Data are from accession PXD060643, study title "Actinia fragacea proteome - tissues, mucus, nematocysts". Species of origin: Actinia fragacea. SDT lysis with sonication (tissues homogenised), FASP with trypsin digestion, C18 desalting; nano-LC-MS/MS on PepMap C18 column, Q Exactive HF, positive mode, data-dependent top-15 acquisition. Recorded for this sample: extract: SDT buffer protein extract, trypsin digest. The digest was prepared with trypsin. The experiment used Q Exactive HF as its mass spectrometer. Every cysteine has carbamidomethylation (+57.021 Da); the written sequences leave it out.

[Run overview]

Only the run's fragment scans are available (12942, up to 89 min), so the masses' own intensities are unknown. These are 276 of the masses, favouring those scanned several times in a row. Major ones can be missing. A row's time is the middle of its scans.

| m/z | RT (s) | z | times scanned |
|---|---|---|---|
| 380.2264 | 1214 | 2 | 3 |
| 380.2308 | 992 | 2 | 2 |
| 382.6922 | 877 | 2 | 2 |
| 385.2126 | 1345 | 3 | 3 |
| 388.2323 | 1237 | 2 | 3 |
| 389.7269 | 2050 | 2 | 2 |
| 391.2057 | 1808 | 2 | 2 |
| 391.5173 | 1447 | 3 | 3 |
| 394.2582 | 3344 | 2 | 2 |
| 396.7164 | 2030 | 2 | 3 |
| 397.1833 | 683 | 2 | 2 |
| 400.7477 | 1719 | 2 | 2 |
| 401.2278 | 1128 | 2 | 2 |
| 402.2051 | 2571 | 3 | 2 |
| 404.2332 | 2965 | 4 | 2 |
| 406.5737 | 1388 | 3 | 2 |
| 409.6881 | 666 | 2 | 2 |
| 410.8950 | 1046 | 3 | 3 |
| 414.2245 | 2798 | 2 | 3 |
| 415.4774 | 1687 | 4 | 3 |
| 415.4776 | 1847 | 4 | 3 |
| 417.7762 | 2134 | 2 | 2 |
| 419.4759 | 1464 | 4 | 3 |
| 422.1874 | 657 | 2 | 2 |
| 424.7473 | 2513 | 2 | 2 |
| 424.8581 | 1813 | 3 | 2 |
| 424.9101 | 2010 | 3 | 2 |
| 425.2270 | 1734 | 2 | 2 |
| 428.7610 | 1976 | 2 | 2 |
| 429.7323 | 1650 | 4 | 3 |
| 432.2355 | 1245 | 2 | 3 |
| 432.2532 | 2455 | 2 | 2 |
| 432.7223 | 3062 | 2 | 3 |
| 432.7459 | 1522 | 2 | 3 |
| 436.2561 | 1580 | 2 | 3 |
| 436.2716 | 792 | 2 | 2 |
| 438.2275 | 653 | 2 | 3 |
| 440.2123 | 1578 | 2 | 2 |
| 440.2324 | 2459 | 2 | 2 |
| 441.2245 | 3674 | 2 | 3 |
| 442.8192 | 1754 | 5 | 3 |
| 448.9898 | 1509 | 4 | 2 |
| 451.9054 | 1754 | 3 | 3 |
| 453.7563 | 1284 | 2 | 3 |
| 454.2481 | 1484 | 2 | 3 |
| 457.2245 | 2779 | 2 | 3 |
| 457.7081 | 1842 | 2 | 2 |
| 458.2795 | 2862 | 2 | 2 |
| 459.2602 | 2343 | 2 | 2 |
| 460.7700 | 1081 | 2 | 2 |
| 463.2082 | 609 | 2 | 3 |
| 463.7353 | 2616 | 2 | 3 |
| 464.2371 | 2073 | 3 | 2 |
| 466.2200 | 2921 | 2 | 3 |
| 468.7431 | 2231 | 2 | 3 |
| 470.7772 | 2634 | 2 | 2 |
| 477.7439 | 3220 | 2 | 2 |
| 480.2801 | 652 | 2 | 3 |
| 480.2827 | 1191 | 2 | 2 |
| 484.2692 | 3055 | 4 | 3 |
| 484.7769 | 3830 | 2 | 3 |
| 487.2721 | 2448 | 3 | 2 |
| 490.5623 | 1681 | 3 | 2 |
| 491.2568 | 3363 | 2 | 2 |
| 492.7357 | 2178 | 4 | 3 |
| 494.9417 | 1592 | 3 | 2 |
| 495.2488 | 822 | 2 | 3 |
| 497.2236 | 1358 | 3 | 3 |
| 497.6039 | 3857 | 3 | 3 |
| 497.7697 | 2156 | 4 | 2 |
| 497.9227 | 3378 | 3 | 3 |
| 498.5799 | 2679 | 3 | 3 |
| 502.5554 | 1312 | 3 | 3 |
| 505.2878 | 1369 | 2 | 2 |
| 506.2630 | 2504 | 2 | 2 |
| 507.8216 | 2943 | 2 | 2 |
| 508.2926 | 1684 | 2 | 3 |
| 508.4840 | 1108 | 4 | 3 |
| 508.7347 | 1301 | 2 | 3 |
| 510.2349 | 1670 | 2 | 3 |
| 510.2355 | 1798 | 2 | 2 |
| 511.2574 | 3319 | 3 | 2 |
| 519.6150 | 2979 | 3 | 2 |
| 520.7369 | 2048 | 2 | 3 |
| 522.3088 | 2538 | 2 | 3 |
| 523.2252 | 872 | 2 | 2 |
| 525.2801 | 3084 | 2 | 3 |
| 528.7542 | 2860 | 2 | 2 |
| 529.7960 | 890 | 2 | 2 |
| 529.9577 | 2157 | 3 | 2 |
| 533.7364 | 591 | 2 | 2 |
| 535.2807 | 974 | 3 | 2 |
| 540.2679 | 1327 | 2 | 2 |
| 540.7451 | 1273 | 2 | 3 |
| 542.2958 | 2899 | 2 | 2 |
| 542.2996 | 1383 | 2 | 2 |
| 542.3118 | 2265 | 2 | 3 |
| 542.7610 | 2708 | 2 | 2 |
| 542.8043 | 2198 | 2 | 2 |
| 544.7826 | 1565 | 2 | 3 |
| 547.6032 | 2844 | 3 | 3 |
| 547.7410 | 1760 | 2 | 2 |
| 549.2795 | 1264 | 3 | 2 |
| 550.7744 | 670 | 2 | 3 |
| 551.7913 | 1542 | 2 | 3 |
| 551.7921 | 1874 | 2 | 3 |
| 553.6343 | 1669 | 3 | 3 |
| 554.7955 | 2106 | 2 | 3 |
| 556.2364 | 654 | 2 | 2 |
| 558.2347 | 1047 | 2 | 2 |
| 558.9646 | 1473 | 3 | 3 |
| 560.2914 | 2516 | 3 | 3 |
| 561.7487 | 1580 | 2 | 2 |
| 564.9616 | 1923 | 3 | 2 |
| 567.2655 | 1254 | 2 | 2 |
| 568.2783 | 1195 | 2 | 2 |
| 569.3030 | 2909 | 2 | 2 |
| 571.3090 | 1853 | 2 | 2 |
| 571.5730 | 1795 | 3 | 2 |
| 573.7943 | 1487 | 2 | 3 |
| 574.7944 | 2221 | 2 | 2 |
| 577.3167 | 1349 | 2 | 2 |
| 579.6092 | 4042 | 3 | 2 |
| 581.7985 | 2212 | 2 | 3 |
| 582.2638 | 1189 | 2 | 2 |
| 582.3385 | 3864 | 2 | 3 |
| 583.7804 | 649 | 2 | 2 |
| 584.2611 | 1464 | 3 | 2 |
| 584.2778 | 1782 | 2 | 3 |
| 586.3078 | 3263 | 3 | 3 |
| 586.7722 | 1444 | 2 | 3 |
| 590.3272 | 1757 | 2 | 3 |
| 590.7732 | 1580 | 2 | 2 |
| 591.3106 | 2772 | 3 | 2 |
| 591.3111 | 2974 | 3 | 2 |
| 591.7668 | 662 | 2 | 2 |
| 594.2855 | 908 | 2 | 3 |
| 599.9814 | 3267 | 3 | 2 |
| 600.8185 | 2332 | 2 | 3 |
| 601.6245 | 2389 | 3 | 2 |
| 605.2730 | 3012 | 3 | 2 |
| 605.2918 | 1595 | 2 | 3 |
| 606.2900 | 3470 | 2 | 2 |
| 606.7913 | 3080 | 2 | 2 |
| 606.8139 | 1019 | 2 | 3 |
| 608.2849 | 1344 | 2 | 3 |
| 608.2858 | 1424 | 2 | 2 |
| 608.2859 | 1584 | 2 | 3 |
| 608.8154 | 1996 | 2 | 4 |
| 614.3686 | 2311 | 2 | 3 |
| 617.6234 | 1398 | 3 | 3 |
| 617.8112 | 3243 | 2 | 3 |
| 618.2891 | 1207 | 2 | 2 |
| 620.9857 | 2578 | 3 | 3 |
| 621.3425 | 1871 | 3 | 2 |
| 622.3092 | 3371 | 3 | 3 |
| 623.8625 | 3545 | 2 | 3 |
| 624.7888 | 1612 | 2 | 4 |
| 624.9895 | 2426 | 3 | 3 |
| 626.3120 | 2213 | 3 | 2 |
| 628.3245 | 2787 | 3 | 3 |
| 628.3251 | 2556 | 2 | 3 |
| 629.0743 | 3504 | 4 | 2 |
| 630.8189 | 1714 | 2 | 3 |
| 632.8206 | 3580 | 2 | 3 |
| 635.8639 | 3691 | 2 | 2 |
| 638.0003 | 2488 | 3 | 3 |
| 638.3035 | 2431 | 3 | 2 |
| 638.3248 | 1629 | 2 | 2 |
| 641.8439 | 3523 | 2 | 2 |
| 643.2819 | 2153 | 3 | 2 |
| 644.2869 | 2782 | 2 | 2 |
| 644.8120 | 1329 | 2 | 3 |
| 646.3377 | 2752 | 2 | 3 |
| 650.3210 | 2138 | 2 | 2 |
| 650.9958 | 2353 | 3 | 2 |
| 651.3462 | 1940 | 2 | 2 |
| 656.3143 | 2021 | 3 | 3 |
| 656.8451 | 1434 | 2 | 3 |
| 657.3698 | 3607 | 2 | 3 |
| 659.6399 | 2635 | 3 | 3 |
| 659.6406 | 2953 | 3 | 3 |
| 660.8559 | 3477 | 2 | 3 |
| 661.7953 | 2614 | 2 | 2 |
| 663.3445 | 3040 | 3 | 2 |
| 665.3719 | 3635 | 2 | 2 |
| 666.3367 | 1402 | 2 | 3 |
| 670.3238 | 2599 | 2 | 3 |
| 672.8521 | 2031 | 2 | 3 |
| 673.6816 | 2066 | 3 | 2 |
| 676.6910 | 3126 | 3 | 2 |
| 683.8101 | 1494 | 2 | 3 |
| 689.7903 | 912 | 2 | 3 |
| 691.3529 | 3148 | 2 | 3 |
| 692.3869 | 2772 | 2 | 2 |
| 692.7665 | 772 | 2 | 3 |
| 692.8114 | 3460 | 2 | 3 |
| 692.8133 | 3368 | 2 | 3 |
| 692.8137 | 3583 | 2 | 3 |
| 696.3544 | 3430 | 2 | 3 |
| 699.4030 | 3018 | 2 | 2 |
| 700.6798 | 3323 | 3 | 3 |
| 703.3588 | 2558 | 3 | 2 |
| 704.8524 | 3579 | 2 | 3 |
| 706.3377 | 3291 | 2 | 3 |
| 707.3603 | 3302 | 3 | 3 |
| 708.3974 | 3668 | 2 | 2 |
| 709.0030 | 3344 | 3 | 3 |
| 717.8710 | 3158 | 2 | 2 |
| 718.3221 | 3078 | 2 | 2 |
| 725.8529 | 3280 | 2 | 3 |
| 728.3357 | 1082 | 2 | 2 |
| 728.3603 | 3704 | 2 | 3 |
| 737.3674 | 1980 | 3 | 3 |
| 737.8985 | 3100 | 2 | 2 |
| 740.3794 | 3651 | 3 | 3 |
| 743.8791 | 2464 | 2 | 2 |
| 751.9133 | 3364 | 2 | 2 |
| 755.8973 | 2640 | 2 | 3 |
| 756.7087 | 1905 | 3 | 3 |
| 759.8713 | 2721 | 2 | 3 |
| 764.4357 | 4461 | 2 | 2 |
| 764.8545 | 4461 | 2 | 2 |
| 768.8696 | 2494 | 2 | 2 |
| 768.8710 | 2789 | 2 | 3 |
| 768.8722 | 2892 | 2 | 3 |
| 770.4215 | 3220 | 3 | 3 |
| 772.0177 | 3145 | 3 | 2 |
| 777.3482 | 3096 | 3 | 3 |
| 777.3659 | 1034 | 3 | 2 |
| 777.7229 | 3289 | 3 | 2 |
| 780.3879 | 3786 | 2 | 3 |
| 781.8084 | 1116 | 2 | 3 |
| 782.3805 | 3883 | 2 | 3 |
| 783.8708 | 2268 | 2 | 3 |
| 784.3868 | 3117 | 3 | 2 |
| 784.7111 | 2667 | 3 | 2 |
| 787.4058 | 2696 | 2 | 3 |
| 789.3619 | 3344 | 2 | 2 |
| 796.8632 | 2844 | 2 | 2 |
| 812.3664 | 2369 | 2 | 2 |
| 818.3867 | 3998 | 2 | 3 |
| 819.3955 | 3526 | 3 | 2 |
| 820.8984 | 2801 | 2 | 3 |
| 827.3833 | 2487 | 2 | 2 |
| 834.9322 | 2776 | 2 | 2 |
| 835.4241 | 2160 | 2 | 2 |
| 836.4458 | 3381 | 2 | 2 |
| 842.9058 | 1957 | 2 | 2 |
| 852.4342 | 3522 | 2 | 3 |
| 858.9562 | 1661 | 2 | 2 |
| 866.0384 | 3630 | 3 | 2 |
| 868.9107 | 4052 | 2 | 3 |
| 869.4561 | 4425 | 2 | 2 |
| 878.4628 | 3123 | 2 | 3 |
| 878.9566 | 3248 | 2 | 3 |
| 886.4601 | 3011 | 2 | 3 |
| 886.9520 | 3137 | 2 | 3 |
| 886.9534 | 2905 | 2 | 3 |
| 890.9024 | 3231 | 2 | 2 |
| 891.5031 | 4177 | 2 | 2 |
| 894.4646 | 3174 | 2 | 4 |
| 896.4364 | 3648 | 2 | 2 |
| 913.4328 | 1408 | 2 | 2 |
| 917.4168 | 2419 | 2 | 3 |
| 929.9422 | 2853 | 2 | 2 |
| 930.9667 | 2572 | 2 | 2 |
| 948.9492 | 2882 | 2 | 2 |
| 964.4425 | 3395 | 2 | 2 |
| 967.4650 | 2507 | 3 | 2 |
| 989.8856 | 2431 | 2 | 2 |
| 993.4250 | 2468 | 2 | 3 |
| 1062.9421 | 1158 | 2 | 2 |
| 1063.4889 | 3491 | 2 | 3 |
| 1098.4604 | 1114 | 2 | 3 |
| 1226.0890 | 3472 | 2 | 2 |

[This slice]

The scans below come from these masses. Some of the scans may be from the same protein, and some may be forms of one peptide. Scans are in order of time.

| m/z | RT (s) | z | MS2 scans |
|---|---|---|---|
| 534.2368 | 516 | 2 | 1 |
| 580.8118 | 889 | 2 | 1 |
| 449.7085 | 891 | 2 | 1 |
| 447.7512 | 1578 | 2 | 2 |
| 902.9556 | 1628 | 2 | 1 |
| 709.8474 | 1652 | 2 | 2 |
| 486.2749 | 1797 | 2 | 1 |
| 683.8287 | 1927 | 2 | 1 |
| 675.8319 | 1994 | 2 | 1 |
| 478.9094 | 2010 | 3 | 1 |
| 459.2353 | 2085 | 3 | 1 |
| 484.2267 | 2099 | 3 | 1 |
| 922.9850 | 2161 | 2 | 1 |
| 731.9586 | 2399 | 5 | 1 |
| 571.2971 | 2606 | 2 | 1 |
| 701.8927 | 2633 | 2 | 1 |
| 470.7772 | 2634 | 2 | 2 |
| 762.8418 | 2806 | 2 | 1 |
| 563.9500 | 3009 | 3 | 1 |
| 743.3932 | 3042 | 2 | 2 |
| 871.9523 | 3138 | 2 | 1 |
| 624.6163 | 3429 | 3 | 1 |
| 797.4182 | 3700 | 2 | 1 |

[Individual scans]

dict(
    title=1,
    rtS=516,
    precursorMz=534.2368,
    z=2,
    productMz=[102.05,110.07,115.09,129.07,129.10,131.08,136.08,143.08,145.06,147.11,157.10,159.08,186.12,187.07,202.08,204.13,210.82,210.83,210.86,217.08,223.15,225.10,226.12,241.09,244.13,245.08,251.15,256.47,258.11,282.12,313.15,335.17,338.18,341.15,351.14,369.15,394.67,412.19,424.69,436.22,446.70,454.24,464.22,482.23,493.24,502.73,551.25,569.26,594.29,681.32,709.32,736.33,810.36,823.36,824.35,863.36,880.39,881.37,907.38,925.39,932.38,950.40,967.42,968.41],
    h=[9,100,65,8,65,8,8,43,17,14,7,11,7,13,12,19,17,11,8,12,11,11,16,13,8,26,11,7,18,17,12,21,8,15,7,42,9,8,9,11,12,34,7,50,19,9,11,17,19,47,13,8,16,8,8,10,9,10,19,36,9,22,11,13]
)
Annotation: 102.05 -> E immonium | 115.09 -> a2 | 129.10 -> y1-H2O | 143.08 -> b2 | 147.11 -> y1 | 186.12 -> y2-H2O | 204.13 -> y2 | 258.11 -> b3 | 335.17 -> y3 | 436.22 -> y4 | 493.24 -> y5 | 594.29 -> y6 | 681.32 -> y7 | 810.36 -> y8 | 907.38 -> y9-H2O | 925.39 -> y9
Peptide: AADESTGTMGK
Confidence: near certain
Source protein: Fructose-bisphosphate aldolase (LOC116288771, A0A6P8H7K2, Actinia tenebrosa)

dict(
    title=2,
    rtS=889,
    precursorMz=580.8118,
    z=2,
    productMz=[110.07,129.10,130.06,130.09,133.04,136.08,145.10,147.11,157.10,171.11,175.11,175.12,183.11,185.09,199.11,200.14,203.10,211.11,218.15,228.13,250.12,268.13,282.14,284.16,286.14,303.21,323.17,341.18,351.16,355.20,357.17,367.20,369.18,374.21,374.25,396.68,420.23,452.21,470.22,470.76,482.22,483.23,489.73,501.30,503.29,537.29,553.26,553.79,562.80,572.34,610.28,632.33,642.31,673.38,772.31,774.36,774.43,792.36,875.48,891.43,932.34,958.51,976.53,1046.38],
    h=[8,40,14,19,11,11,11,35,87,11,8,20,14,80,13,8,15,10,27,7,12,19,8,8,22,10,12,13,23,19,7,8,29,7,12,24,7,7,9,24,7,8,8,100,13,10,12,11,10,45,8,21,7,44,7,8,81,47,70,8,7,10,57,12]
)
Annotation: 129.10 -> y1-H2O | 130.09 -> y1-NH3 | 147.11 -> y1 | 157.10 -> a2 | 171.11 -> internal VA | 175.11 -> internal TT-CO | 185.09 -> b2 | 199.11 -> internal PT | 200.14 -> y2-H2O | 203.10 -> internal TT | 218.15 -> y2 | 268.13 -> b3-H2O | 284.16 -> internal PSV | 286.14 -> b3 | 355.20 -> internal APSV | 357.17 -> internal TAPS | 369.18 -> b4-H2O | 470.22 -> b5-H2O | 501.30 -> y5 | 537.29 -> y11^2 | 572.34 -> y6 | 642.31 -> b7-H2O | 673.38 -> y7 | 774.43 -> y8 | 875.48 -> y9 | 958.51 -> y10-H2O | 976.53 -> y10
Peptide: SPTTTTAPSVAK
Confidence: near certain
Source protein: Titin-like isoform X3 (LOC116288075, A0A6P8HDK5, Actinia tenebrosa)

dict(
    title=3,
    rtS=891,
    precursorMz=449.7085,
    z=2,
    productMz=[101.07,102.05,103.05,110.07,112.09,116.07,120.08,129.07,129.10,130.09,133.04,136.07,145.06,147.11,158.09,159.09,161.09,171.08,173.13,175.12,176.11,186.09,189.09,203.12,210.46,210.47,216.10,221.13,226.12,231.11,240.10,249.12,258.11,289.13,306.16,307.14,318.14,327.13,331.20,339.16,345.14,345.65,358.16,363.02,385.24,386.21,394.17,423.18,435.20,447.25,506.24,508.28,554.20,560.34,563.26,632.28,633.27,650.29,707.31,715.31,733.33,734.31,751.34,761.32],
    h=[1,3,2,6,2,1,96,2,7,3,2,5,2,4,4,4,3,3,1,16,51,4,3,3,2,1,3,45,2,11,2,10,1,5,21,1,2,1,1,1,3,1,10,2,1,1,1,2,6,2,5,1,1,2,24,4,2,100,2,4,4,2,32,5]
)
Annotation: 101.07 -> internal GA-CO | 102.05 -> E immonium | 112.09 -> R-NH3 immonium | 120.08 -> F immonium | 129.07 -> internal GA | 145.06 -> internal SG | 158.09 -> y1-NH3 | 161.09 -> internal TS-CO | 171.08 -> internal TS-H2O | 175.12 -> y1 | 189.09 -> internal TS | 216.10 -> internal SGA | 221.13 -> a2 | 231.11 -> b2-H2O | 240.10 -> internal GAE-H2O | 249.12 -> b2 | 258.11 -> internal GAE | 289.13 -> y2-NH3 | 306.16 -> y2 | 318.14 -> b3-H2O | 345.14 -> internal SGAE | 435.20 -> y3 | 506.24 -> y4 | 563.26 -> y5 | 632.28 -> y6-H2O | 633.27 -> y6-NH3 | 650.29 -> y6 | 733.33 -> y7-H2O | 734.31 -> y7-NH3 | 751.34 -> y7
Peptide: FTSGAEMR
Confidence: near certain
Source protein: Fructose-bisphosphate aldolase (LOC116288771, A0A6P8H7K2, Actinia tenebrosa)

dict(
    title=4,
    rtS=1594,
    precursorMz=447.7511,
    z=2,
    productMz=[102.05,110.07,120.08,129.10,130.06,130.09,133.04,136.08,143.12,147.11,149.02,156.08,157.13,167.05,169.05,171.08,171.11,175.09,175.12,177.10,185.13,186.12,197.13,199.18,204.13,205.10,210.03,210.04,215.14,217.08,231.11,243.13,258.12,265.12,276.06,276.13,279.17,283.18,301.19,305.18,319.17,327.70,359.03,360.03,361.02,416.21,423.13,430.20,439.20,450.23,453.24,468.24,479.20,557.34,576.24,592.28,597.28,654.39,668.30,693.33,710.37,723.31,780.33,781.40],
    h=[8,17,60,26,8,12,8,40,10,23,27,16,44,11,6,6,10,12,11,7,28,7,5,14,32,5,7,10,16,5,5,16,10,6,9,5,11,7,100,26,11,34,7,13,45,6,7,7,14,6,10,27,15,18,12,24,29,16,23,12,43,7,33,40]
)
Annotation: 102.05 -> E immonium | 129.10 -> y1-H2O | 130.09 -> y1-NH3 | 136.08 -> Y immonium | 147.11 -> y1 | 157.13 -> a2 | 185.13 -> b2 | 186.12 -> y2-H2O | 204.13 -> y2 | 305.18 -> y3 | 450.23 -> y4-H2O | 468.24 -> y4 | 597.28 -> y5 | 710.37 -> y6 | 781.40 -> y7
Peptide: IAIEYTGK
Confidence: near certain
Source protein: Titin-like isoform X3 (LOC116288075, A0A6P8HDK5, Actinia tenebrosa)

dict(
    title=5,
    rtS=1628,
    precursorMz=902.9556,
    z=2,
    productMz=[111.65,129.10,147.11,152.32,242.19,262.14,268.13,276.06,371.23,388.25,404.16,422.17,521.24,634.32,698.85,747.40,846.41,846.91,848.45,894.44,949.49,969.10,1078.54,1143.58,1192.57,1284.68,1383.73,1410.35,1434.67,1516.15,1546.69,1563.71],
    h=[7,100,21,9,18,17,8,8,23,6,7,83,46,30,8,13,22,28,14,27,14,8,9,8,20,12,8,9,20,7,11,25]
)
Annotation: none
Peptide: unassigned

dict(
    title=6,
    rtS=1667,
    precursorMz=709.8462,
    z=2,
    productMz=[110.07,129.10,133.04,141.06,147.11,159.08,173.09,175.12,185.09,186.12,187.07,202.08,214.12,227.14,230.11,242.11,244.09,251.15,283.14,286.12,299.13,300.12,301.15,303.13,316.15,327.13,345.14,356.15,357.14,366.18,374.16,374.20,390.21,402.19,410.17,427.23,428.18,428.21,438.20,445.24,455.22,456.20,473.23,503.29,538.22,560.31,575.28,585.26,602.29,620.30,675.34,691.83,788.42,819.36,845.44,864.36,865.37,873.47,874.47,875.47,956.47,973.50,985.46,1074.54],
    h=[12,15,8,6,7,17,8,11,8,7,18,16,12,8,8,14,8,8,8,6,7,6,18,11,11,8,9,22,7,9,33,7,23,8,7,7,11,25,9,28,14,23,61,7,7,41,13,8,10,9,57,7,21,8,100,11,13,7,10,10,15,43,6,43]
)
Annotation: 159.08 -> a2 | 175.12 -> y1 | 187.07 -> b2 | 230.11 -> internal TQ | 244.09 -> b3 | 327.13 -> b4-H2O | 345.14 -> b4 | 390.21 -> y3 | 428.18 -> b5-H2O | 503.29 -> y4 | 560.31 -> y5 | 675.34 -> y6 | 788.42 -> y7 | 845.44 -> y8 | 956.47 -> y9-NH3 | 973.50 -> y9 | 1074.54 -> y10
Peptide: GEGTTQGLDGLSQR
Confidence: near certain
Source protein: Fructose-bisphosphate aldolase (LOC116288771, A0A6P8H7K2, Actinia tenebrosa)

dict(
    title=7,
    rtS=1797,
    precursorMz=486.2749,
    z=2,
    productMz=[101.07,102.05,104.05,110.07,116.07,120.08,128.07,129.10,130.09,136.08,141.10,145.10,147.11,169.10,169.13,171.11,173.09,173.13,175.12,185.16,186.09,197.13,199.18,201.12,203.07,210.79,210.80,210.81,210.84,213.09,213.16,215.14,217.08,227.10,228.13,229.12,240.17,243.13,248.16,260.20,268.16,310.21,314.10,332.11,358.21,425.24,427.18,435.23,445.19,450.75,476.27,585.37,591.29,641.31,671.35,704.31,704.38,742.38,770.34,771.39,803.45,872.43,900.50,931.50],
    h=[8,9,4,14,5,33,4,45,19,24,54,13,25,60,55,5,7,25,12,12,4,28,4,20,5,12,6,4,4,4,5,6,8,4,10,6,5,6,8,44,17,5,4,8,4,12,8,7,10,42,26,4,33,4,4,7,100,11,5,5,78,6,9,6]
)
Annotation: 102.05 -> E immonium | 129.10 -> y1-H2O | 130.09 -> y1-NH3 | 141.10 -> a2 | 147.11 -> y1 | 169.10 -> b2 | 169.13 -> internal PV-CO | 185.16 -> internal VL-CO | 197.13 -> internal PV | 201.12 -> internal LD-CO | 203.07 -> internal DS | 213.16 -> internal VL | 215.14 -> internal EL-CO | 217.08 -> internal SE | 229.12 -> internal LD | 240.17 -> a3 | 243.13 -> internal EL | 260.20 -> y2 | 268.16 -> b3 | 310.21 -> internal PVL | 314.10 -> internal DSE-H2O | 332.11 -> internal DSE | 425.24 -> internal PVLD | 445.19 -> internal LDSE | 450.75 -> y8^2 | 476.27 -> y4 | 591.29 -> y5 | 641.31 -> internal PVLDSE | 704.38 -> y6 | 803.45 -> y7 | 900.50 -> y8
Peptide: APVLDSELK
Confidence: near certain
Source protein: Titin-like isoform X3 (LOC116288075, A0A6P8HDK5, Actinia tenebrosa)

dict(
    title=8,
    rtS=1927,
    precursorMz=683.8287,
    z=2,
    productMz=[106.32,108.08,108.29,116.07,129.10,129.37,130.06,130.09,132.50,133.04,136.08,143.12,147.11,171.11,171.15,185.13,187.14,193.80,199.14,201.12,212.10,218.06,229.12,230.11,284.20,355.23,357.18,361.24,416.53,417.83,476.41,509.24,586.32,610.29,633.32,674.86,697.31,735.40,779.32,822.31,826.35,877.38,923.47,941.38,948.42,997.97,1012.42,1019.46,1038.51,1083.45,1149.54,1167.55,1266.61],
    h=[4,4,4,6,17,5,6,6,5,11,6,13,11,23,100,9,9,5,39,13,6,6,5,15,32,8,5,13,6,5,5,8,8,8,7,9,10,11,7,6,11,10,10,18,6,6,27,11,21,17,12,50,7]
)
Annotation: 129.10 -> y1-H2O | 130.09 -> y1-NH3 | 143.12 -> a2 | 147.11 -> y1 | 171.11 -> b2 | 284.20 -> b3 | 355.23 -> b4 | 509.24 -> y5 | 610.29 -> y6 | 633.32 -> y7-CH4SO | 697.31 -> y7 | 826.35 -> y8 | 877.38 -> y9-CH4SO | 941.38 -> y9 | 948.42 -> y10-CH4SO | 1012.42 -> y10 | 1019.46 -> y11-CH4SO | 1083.45 -> y11
Peptide: GLLAADESTGTM[+15.9949]GK
Confidence: near certain
Source protein: Fructose-bisphosphate aldolase (LOC116288771, A0A6P8H7K2, Actinia tenebrosa)

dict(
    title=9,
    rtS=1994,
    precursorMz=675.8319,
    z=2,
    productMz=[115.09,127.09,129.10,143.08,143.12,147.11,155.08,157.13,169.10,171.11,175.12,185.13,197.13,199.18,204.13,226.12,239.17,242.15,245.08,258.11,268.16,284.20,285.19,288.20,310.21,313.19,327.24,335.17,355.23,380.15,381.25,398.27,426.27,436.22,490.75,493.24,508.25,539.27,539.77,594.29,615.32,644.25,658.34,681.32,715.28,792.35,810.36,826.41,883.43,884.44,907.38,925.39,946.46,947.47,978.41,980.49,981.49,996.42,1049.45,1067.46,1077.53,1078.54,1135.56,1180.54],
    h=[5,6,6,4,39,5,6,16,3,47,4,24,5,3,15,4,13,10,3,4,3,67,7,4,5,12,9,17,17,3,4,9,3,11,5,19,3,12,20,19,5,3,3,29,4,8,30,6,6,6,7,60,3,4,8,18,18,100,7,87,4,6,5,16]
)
Compared with scan 8, the neutral mass is about 15.99 Da lighter. Shared peaks include scan 8's b2, b3, b4 and y1. Shifted by that mass: scan 8's y5 to 493.24, y6 to 594.29, y7 to 681.32, y8 to 810.36, y9 to 925.39.
Annotation: 115.09 -> internal AA-CO | 129.10 -> y1-H2O | 143.08 -> internal AA | 143.12 -> a2 | 147.11 -> y1 | 157.13 -> internal LA-CO | 171.11 -> b2 | 185.13 -> internal LA | 204.13 -> y2 | 245.08 -> internal DE | 258.11 -> internal AAD | 284.20 -> b3 | 327.24 -> a4 | 335.17 -> y3 | 355.23 -> b4 | 398.27 -> a5 | 426.27 -> b5 | 436.22 -> y4 | 493.24 -> y5 | 594.29 -> y6 | 681.32 -> y7 | 792.35 -> y8-H2O | 810.36 -> y8 | 907.38 -> y9-H2O | 925.39 -> y9 | 978.41 -> y10-H2O | 996.42 -> y10 | 1049.45 -> y11-H2O | 1067.46 -> y11 | 1180.54 -> y12
Peptide: GLLAADESTGTMGK
Confidence: near certain
Source protein: Fructose-bisphosphate aldolase (LOC116288771, A0A6P8H7K2, Actinia tenebrosa)

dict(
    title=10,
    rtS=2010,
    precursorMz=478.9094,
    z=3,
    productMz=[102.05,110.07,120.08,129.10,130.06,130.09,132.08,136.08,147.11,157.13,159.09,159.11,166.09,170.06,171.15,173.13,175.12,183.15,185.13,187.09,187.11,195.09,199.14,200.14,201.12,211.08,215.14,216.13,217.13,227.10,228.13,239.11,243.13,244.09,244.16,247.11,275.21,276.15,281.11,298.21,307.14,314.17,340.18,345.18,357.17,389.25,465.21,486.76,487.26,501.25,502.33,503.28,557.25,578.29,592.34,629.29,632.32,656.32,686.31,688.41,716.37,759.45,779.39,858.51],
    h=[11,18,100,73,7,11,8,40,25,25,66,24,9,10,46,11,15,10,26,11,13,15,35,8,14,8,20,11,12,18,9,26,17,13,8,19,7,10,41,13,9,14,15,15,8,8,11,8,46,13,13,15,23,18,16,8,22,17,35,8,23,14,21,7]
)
Annotation: 102.05 -> E immonium | 120.08 -> F immonium | 129.10 -> y1-H2O | 130.09 -> y1-NH3 | 147.11 -> y1 | 216.13 -> b2 | 276.15 -> y2 | 345.18 -> b3 | 357.17 -> internal ENI | 503.28 -> y4 | 557.25 -> b5 | 632.32 -> y5 | 656.32 -> b6 | 779.39 -> y6
Peptide: SKEPDVFENIEK
Confidence: near certain
Source protein: Metalloendopeptidase (LOC116295106, A0A6P8HTF8, Actinia tenebrosa)

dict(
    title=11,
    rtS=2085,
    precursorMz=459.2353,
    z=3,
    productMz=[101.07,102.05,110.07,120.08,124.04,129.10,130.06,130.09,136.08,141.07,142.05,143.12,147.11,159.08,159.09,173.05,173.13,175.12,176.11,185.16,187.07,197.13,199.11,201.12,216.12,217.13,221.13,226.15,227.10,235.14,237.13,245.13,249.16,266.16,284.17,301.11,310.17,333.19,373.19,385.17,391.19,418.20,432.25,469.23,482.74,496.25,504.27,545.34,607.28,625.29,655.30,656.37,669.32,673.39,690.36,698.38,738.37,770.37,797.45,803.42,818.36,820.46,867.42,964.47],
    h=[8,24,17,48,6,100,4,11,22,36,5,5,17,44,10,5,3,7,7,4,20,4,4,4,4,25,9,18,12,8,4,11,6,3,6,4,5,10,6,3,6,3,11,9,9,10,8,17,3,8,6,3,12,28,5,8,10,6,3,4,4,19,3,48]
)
Annotation: 102.05 -> E immonium | 129.10 -> y1-H2O | 130.09 -> y1-NH3 | 136.08 -> Y immonium | 147.11 -> y1 | 159.08 -> a2 | 159.09 -> W immonium | 187.07 -> b2 | 310.17 -> y2 | 469.23 -> internal PEIE | 482.74 -> y7^2 | 496.25 -> y3 | 607.28 -> y4-H2O | 625.29 -> y4 | 655.30 -> internal PEIEW | 738.37 -> y5 | 818.36 -> internal PEIEWY | 867.42 -> y6 | 964.47 -> y7
Peptide: GEPKPEIEWYK
Confidence: near certain
Source protein: Titin-like isoform X3 (LOC116288075, A0A6P8HDK5, Actinia tenebrosa)

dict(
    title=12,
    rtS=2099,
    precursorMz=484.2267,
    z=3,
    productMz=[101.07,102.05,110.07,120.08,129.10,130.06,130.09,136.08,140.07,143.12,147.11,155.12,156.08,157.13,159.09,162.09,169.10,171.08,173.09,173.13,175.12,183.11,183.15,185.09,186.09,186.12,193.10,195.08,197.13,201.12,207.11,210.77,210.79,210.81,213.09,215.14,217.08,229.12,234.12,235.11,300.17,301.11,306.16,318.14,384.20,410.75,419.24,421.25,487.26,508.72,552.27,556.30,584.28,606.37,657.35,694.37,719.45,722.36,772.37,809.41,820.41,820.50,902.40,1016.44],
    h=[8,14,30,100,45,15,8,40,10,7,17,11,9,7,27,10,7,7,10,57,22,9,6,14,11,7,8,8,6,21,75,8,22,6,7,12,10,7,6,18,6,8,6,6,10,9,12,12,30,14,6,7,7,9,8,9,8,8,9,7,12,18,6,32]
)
Annotation: 102.05 -> E immonium | 110.07 -> H immonium | 120.08 -> F immonium | 175.12 -> y1 | 207.11 -> a2 | 235.11 -> b2 | 306.16 -> y2 | 318.14 -> b3-H2O | 419.24 -> y3 | 508.72 -> y8^2 | 556.30 -> y4 | 657.35 -> y5 | 772.37 -> y6 | 1016.44 -> y8
Peptide: SFTVDEDTHIMR
Confidence: near certain
Source protein: Titin-like isoform X3 (LOC116288075, A0A6P8HDK5, Actinia tenebrosa)

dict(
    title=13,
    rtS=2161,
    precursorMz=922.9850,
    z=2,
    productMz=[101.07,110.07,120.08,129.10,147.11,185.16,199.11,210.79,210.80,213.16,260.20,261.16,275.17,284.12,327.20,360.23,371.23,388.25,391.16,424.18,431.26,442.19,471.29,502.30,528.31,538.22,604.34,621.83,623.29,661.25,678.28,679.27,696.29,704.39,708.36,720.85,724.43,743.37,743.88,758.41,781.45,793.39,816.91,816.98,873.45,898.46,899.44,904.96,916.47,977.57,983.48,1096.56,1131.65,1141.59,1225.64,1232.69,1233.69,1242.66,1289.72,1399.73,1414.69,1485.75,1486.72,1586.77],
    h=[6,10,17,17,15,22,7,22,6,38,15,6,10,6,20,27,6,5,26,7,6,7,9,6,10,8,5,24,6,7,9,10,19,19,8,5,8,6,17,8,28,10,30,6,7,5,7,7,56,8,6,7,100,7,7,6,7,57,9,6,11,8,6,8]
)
Annotation: 101.07 -> Q immonium | 120.08 -> F immonium | 129.10 -> y1-H2O | 147.11 -> y1 | 185.16 -> a2 | 199.11 -> internal PT | 213.16 -> b2 | 260.20 -> y2 | 261.16 -> internal LF | 327.20 -> internal PTK | 360.23 -> b3 | 371.23 -> y3-NH3 | 388.25 -> y3 | 391.16 -> internal FAGD | 431.26 -> b4 | 502.30 -> y4 | 704.39 -> y6 | 720.85 -> b14-NH3^2 | 743.37 -> y14^2 | 793.39 -> b15^2 | 816.91 -> y15^2 | 873.45 -> y16^2 | 898.46 -> y8-H2O | 899.44 -> y8-NH3 | 916.47 -> y8 | 1141.59 -> b11 | 1225.64 -> y11-NH3 | 1242.66 -> y11 | 1485.75 -> y14
Peptide: VLFAGDPTKPDTTNQIK
Confidence: very likely
Source protein: Uncharacterized protein LOC116291022 (LOC116291022, A0A6P8HMX1, Actinia tenebrosa)

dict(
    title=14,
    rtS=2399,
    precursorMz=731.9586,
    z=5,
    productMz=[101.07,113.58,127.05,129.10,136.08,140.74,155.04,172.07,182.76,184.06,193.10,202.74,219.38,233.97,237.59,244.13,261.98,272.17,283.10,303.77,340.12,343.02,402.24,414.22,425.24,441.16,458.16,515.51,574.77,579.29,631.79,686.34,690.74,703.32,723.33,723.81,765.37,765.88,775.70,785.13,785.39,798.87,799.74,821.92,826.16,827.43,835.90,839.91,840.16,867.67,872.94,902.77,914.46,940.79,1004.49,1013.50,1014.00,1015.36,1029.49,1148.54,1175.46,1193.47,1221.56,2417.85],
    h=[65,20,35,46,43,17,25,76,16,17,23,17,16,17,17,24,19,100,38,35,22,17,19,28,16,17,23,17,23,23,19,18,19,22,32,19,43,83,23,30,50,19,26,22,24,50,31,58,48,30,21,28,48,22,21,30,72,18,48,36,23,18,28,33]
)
Annotation: 101.07 -> Q immonium | 136.08 -> Y immonium | 155.04 -> b2-NH3 | 172.07 -> b2 | 283.10 -> b3-NH3 | 340.12 -> b4-NH3 | 402.24 -> y4 | 414.22 -> y8^2 | 579.29 -> y11^2 | 686.34 -> y13^2 | 765.37 -> y15^2 | 821.92 -> y16^2 | 827.43 -> y8 | 914.46 -> y9 | 1004.49 -> y20-H2O^2 | 1013.50 -> y20^2 | 1014.00 -> y20^2 13C | 1029.49 -> y10
Peptide: GNQGYGFNLHGDKNQPGQTISAVDKDSPAEQGGLR
Confidence: very likely
Source protein: Na(+)/H(+) exchange regulatory cofactor NHE-RF1-like (LOC116300885, A0A6P8IG82, Actinia tenebrosa)

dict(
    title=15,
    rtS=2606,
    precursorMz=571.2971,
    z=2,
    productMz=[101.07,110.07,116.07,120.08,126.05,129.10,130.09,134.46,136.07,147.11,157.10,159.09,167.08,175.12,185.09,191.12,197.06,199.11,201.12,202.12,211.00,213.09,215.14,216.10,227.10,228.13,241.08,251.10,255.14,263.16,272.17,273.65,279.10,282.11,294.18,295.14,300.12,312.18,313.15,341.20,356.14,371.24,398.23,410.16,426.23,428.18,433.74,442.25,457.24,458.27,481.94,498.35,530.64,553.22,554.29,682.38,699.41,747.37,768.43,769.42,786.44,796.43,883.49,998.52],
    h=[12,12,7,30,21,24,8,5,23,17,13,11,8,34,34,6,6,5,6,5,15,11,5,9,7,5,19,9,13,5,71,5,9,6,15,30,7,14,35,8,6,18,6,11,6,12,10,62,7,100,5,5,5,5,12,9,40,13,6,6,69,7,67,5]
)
Annotation: 101.07 -> Q immonium | 116.07 -> a1 | 157.10 -> internal PS-CO | 167.08 -> internal PS-H2O | 175.12 -> y1 | 185.09 -> internal PS | 201.12 -> internal IS | 213.09 -> internal DP | 216.10 -> internal SQ | 241.08 -> b2-H2O | 255.14 -> y2-NH3 | 272.17 -> y2 | 282.11 -> internal DPS-H2O | 295.14 -> internal PSQ-H2O | 300.12 -> internal DPS | 313.15 -> internal PSQ | 341.20 -> y6-H2O^2 | 356.14 -> b3 | 371.24 -> y3 | 426.23 -> internal PSQI | 428.18 -> internal DPSQ | 433.74 -> y8-NH3^2 | 442.25 -> y8^2 | 458.27 -> y4 | 553.22 -> b5-H2O | 682.38 -> y6-NH3 | 699.41 -> y6 | 768.43 -> y7-H2O | 769.42 -> y7-NH3 | 786.44 -> y7 | 883.49 -> y8 | 998.52 -> y9
Peptide: [+42.0106]-TDPSQISVPR
Confidence: near certain
Source protein: Na(+)/H(+) exchange regulatory cofactor NHE-RF1-like (LOC116300885, A0A6P8IG82, Actinia tenebrosa)

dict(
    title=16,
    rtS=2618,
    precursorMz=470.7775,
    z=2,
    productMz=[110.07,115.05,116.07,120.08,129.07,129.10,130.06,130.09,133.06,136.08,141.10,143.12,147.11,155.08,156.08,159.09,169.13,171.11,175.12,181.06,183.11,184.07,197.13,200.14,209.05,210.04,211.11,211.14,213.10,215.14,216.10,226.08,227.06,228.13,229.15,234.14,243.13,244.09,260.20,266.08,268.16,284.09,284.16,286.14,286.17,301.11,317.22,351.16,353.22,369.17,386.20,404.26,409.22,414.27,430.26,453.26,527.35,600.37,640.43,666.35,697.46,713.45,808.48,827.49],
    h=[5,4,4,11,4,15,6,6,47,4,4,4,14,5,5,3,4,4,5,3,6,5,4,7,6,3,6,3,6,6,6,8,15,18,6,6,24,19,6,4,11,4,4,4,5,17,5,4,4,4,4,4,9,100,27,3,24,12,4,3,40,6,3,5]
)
Annotation: 129.10 -> y1-H2O | 130.09 -> y1-NH3 | 143.12 -> internal GI-CO | 147.11 -> y1 | 155.08 -> internal PG | 171.11 -> internal GI | 211.14 -> internal IP | 216.10 -> a2 | 226.08 -> b2-H2O | 227.06 -> b2-NH3 | 244.09 -> b2 | 260.20 -> y2 | 268.16 -> internal IPG | 284.09 -> b3-NH3 | 301.11 -> b3 | 317.22 -> y3 | 414.27 -> y4 | 527.35 -> y5 | 640.43 -> y6 | 697.46 -> y7 | 808.48 -> y8-NH3
Peptide: DQGIIPGIK
Confidence: near certain
Source protein: Fructose-bisphosphate aldolase (LOC116288771, A0A6P8H7K2, Actinia tenebrosa)

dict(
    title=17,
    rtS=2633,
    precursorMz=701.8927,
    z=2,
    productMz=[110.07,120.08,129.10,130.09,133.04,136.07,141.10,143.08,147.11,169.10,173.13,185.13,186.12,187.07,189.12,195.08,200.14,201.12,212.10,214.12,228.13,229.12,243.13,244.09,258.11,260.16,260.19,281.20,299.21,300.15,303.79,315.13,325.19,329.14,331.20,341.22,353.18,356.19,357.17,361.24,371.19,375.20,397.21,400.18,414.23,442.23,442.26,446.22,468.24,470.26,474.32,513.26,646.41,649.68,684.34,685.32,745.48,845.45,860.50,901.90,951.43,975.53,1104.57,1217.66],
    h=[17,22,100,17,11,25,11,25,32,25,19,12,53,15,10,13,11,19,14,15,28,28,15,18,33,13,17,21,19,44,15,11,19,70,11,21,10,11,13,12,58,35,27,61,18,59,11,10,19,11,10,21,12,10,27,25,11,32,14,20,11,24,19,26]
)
Annotation: 129.10 -> y1-H2O | 130.09 -> y1-NH3 | 147.11 -> y1 | 169.10 -> b2-NH3 | 186.12 -> b2 | 260.19 -> y2 | 281.20 -> b3-H2O | 299.21 -> b3 | 361.24 -> y3 | 474.32 -> y4 | 513.26 -> b10-NH3^2 | 646.41 -> y6 | 745.48 -> y7 | 860.50 -> y8 | 975.53 -> y9 | 1104.57 -> y10 | 1217.66 -> y11
Peptide: GKLEDDVATLTLK
Confidence: near certain
Source protein: Titin-like isoform X3 (LOC116288075, A0A6P8HDK5, Actinia tenebrosa)

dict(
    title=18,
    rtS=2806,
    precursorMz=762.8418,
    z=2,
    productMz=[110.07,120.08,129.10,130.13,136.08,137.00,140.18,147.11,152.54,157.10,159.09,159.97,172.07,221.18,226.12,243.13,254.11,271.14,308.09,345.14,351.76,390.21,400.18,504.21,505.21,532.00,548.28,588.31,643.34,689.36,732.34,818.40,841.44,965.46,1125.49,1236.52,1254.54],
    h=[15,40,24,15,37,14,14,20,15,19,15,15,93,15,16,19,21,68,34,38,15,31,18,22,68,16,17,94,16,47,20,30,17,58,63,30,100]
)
Annotation: 120.08 -> F immonium | 129.10 -> y1-H2O | 147.11 -> y1 | 157.10 -> internal GV | 159.09 -> W immonium | 172.07 -> b2 | 254.11 -> b3-NH3 | 271.14 -> b3 | 390.21 -> y3 | 400.18 -> b4 | 588.31 -> y5 | 689.36 -> y6 | 818.40 -> y7 | 965.46 -> y8 | 1125.49 -> y9 | 1236.52 -> y10-H2O | 1254.54 -> y10
Peptide: NGVECFETPTGWK
Confidence: near certain
Source protein: phosphoglucomutase (alpha-D-glucose-1,6-bisphosphate-dependent) (LOC116307973, A0A6P8J8R7, Actinia tenebrosa)

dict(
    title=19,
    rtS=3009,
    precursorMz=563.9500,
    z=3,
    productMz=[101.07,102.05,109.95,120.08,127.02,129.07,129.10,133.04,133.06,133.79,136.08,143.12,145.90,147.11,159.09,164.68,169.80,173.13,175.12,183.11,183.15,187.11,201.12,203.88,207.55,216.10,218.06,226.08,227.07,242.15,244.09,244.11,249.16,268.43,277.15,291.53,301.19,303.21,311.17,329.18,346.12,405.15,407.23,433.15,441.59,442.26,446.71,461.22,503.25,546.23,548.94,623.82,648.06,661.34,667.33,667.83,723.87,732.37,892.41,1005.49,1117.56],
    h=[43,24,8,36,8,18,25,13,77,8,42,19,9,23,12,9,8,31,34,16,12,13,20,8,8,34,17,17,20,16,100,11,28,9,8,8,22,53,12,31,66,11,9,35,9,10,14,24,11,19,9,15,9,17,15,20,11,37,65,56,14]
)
Annotation: 101.07 -> Q immonium | 133.04 -> C(cam) immonium | 159.09 -> W immonium | 175.12 -> y1 | 216.10 -> a2 | 226.08 -> b2-H2O | 227.07 -> b2-NH3 | 242.15 -> internal AGI | 244.09 -> b2 | 303.21 -> y2 | 329.18 -> a3 | 446.71 -> y7^2 | 503.25 -> y8^2 | 623.82 -> y11^2 | 661.34 -> y5 | 667.33 -> y12^2 | 667.83 -> y12^2 13C | 723.87 -> y13^2 | 732.37 -> y6 | 892.41 -> y7 | 1005.49 -> y8
Peptide: DQLSAGIICAGWDKR
Confidence: near certain
Source protein: Proteasome subunit beta (LOC116299225, A0A6P8I584, Actinia tenebrosa)

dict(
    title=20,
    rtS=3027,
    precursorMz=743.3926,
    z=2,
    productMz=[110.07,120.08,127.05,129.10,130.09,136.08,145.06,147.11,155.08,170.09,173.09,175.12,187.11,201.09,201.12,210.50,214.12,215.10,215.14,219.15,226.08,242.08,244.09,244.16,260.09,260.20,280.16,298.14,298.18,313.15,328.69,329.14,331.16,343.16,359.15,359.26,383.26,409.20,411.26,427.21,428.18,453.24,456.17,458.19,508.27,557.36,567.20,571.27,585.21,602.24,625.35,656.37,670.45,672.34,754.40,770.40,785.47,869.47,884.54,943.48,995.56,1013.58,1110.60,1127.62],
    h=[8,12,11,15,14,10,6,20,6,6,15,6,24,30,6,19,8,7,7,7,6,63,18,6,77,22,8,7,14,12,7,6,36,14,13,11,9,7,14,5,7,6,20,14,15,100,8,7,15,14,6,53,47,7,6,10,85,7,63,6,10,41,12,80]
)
Annotation: 127.05 -> b2-H2O | 129.10 -> y1-H2O | 130.09 -> y1-NH3 | 145.06 -> b2 | 147.11 -> y1 | 187.11 -> internal DV-CO | 201.12 -> internal TV | 214.12 -> internal VN | 215.10 -> internal DV | 226.08 -> internal NE-H2O | 242.08 -> b3-H2O | 244.09 -> internal NE | 260.09 -> b3 | 260.20 -> y2 | 280.16 -> internal PTV-H2O | 298.18 -> internal PTV | 329.14 -> internal DVN | 331.16 -> a4 | 343.16 -> internal VNE | 359.15 -> b4 | 359.26 -> y3 | 411.26 -> internal LPTV | 456.17 -> b5-NH3 | 458.19 -> internal DVNE | 557.36 -> y5 | 585.21 -> b6-NH3 | 602.24 -> b6 | 670.45 -> y6 | 785.47 -> y7 | 884.54 -> y8 | 995.56 -> y9-H2O | 1013.58 -> y9 | 1110.60 -> y10-NH3 | 1127.62 -> y10
Peptide: GSDVNEVDLPTVIK
Confidence: near certain
Source protein: Uncharacterized protein LOC116291022 (LOC116291022, A0A6P8HMX1, Actinia tenebrosa)

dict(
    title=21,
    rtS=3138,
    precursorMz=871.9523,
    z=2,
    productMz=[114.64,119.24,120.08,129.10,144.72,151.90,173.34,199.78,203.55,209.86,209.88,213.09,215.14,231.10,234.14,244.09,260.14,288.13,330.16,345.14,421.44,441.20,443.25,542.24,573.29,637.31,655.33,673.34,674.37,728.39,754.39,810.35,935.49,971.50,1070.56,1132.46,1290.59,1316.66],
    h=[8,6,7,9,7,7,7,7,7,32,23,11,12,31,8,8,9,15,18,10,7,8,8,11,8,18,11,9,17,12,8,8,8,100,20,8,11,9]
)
Annotation: 129.10 -> y1-H2O | 213.09 -> b2-H2O | 215.14 -> internal TL | 231.10 -> b2 | 234.14 -> y2 | 330.16 -> b3 | 441.20 -> b4-H2O | 443.25 -> internal VETL | 542.24 -> b5-H2O | 637.31 -> internal PEAPEI | 655.33 -> b6-H2O | 673.34 -> b6 | 674.37 -> y6 | 728.39 -> y7-NH3 | 754.39 -> b7-H2O | 971.50 -> y9 | 1070.56 -> y10
Peptide: TEVETLVPEAPEITSK
Confidence: very likely
Source protein: Titin-like isoform X3 (LOC116288075, A0A6P8HDK5, Actinia tenebrosa)

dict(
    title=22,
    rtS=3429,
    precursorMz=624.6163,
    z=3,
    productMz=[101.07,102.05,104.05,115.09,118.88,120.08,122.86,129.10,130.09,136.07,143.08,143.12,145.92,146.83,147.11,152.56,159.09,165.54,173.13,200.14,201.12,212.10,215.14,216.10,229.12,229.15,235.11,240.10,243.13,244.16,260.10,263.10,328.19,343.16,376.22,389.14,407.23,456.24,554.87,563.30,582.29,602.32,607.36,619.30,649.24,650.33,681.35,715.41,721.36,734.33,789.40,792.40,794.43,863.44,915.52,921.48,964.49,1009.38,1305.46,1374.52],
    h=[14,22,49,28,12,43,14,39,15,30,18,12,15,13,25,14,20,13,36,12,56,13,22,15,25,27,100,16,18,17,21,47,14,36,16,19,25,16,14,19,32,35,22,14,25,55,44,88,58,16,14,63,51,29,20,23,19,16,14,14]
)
Annotation: none
Peptide: no confident match

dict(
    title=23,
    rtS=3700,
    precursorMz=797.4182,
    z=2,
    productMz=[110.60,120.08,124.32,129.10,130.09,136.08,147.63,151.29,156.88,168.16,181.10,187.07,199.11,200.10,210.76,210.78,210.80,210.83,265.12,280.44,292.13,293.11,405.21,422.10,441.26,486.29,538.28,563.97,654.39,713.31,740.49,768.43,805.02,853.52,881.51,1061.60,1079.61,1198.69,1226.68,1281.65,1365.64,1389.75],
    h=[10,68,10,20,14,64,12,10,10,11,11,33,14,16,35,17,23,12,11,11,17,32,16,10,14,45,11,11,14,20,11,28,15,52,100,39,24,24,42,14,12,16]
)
Annotation: 120.08 -> F immonium | 136.08 -> Y immonium | 181.10 -> internal PT-H2O | 187.07 -> y2-H2O | 199.11 -> internal PT | 265.12 -> internal YE-CO | 293.11 -> internal YE | 441.26 -> b8^2 | 654.39 -> b6 | 713.31 -> y6 | 768.43 -> b7 | 853.52 -> a8 | 881.51 -> b8 | 1061.60 -> b10-H2O | 1079.61 -> b10 | 1198.69 -> a11 | 1226.68 -> b11 | 1389.75 -> b12
Peptide: RVILGDNLPTFYEG
Confidence: very likely
Source protein: Proteasome subunit beta (LOC116299225, A0A6P8I584, Actinia tenebrosa)

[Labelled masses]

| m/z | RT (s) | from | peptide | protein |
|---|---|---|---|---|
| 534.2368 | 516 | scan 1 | AADESTGTMGK | Fructose-bisphosphate aldolase (A0A6P8H7K2) |
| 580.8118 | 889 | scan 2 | SPTTTTAPSVAK | Titin-like isoform X3 (A0A6P8HDK5) |
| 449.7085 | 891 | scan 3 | FTSGAEMR | Fructose-bisphosphate aldolase (A0A6P8H7K2) |
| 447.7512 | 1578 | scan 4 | IAIEYTGK | Titin-like isoform X3 (A0A6P8HDK5) |
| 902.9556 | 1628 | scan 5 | unassigned | - |
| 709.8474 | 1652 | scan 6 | GEGTTQGLDGLSQR | Fructose-bisphosphate aldolase (A0A6P8H7K2) |
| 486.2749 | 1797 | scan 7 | APVLDSELK | Titin-like isoform X3 (A0A6P8HDK5) |
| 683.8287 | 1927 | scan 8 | GLLAADESTGTM[+15.9949]GK | Fructose-bisphosphate aldolase (A0A6P8H7K2) |
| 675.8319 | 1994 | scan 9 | GLLAADESTGTMGK | Fructose-bisphosphate aldolase (A0A6P8H7K2) |
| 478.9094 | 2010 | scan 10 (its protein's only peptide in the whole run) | SKEPDVFENIEK | Metalloendopeptidase (A0A6P8HTF8) (rests on one peptide) |
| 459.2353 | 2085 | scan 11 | GEPKPEIEWYK | Titin-like isoform X3 (A0A6P8HDK5) |
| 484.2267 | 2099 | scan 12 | SFTVDEDTHIMR | Titin-like isoform X3 (A0A6P8HDK5) |
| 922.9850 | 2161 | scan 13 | VLFAGDPTKPDTTNQIK | Uncharacterized protein LOC116291022 (A0A6P8HMX1) |
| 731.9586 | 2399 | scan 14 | GNQGYGFNLHGDKNQPGQTISAVDKDSPAEQGGLR | Na(+)/H(+) exchange regulatory cofactor NHE-RF1-like (A0A6P8IG82) |
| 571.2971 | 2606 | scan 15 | [+42.0106]-TDPSQISVPR | Na(+)/H(+) exchange regulatory cofactor NHE-RF1-like (A0A6P8IG82) |
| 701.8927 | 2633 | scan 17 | GKLEDDVATLTLK | Titin-like isoform X3 (A0A6P8HDK5) |
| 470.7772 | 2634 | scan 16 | DQGIIPGIK | Fructose-bisphosphate aldolase (A0A6P8H7K2) |
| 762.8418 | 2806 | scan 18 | NGVECFETPTGWK | phosphoglucomutase (alpha-D-glucose-1,6-bisphosphate-dependent) (A0A6P8J8R7) |
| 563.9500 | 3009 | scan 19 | DQLSAGIICAGWDKR | Proteasome subunit beta (A0A6P8I584) |
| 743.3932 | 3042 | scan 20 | GSDVNEVDLPTVIK | Uncharacterized protein LOC116291022 (A0A6P8HMX1) |
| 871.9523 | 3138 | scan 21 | TEVETLVPEAPEITSK | Titin-like isoform X3 (A0A6P8HDK5) |
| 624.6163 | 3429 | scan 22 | unassigned | - |
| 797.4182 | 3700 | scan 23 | RVILGDNLPTFYEG | Proteasome subunit beta (A0A6P8I584) |

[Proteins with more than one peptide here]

- Scans 1, 3, 6, 8, 9 and 16: 5 peptides of Fructose-bisphosphate aldolase (LOC116288771, A0A6P8H7K2, Actinia tenebrosa). These scans cover residues 26-39, 61-68, 97-105 and 118-131 of its 359 residues.
- Scans 2, 4, 7, 11, 12, 17 and 21: 7 peptides of Titin-like isoform X3 (LOC116288075, A0A6P8HDK5, Actinia tenebrosa). These scans cover residues 1806-1821, 4355-4366, 6797-6807, 6966-6974, 8407-8419, 8696-8703 and 14783-14794 of its 15255 residues.
- Scans 13 and 20: 2 peptides of Uncharacterized protein LOC116291022 (LOC116291022, A0A6P8HMX1, Actinia tenebrosa). These scans cover residues 73-89 and 123-136 of its 167 residues.
- Scans 14 and 15: 2 peptides of Na(+)/H(+) exchange regulatory cofactor NHE-RF1-like (LOC116300885, A0A6P8IG82, Actinia tenebrosa). These scans cover residues 2-11 and 18-52 of its 272 residues.
- Scans 19 and 23: 2 peptides of Proteasome subunit beta (LOC116299225, A0A6P8I584, Actinia tenebrosa). These scans cover residues 120-134 and 215-228 of its 228 residues.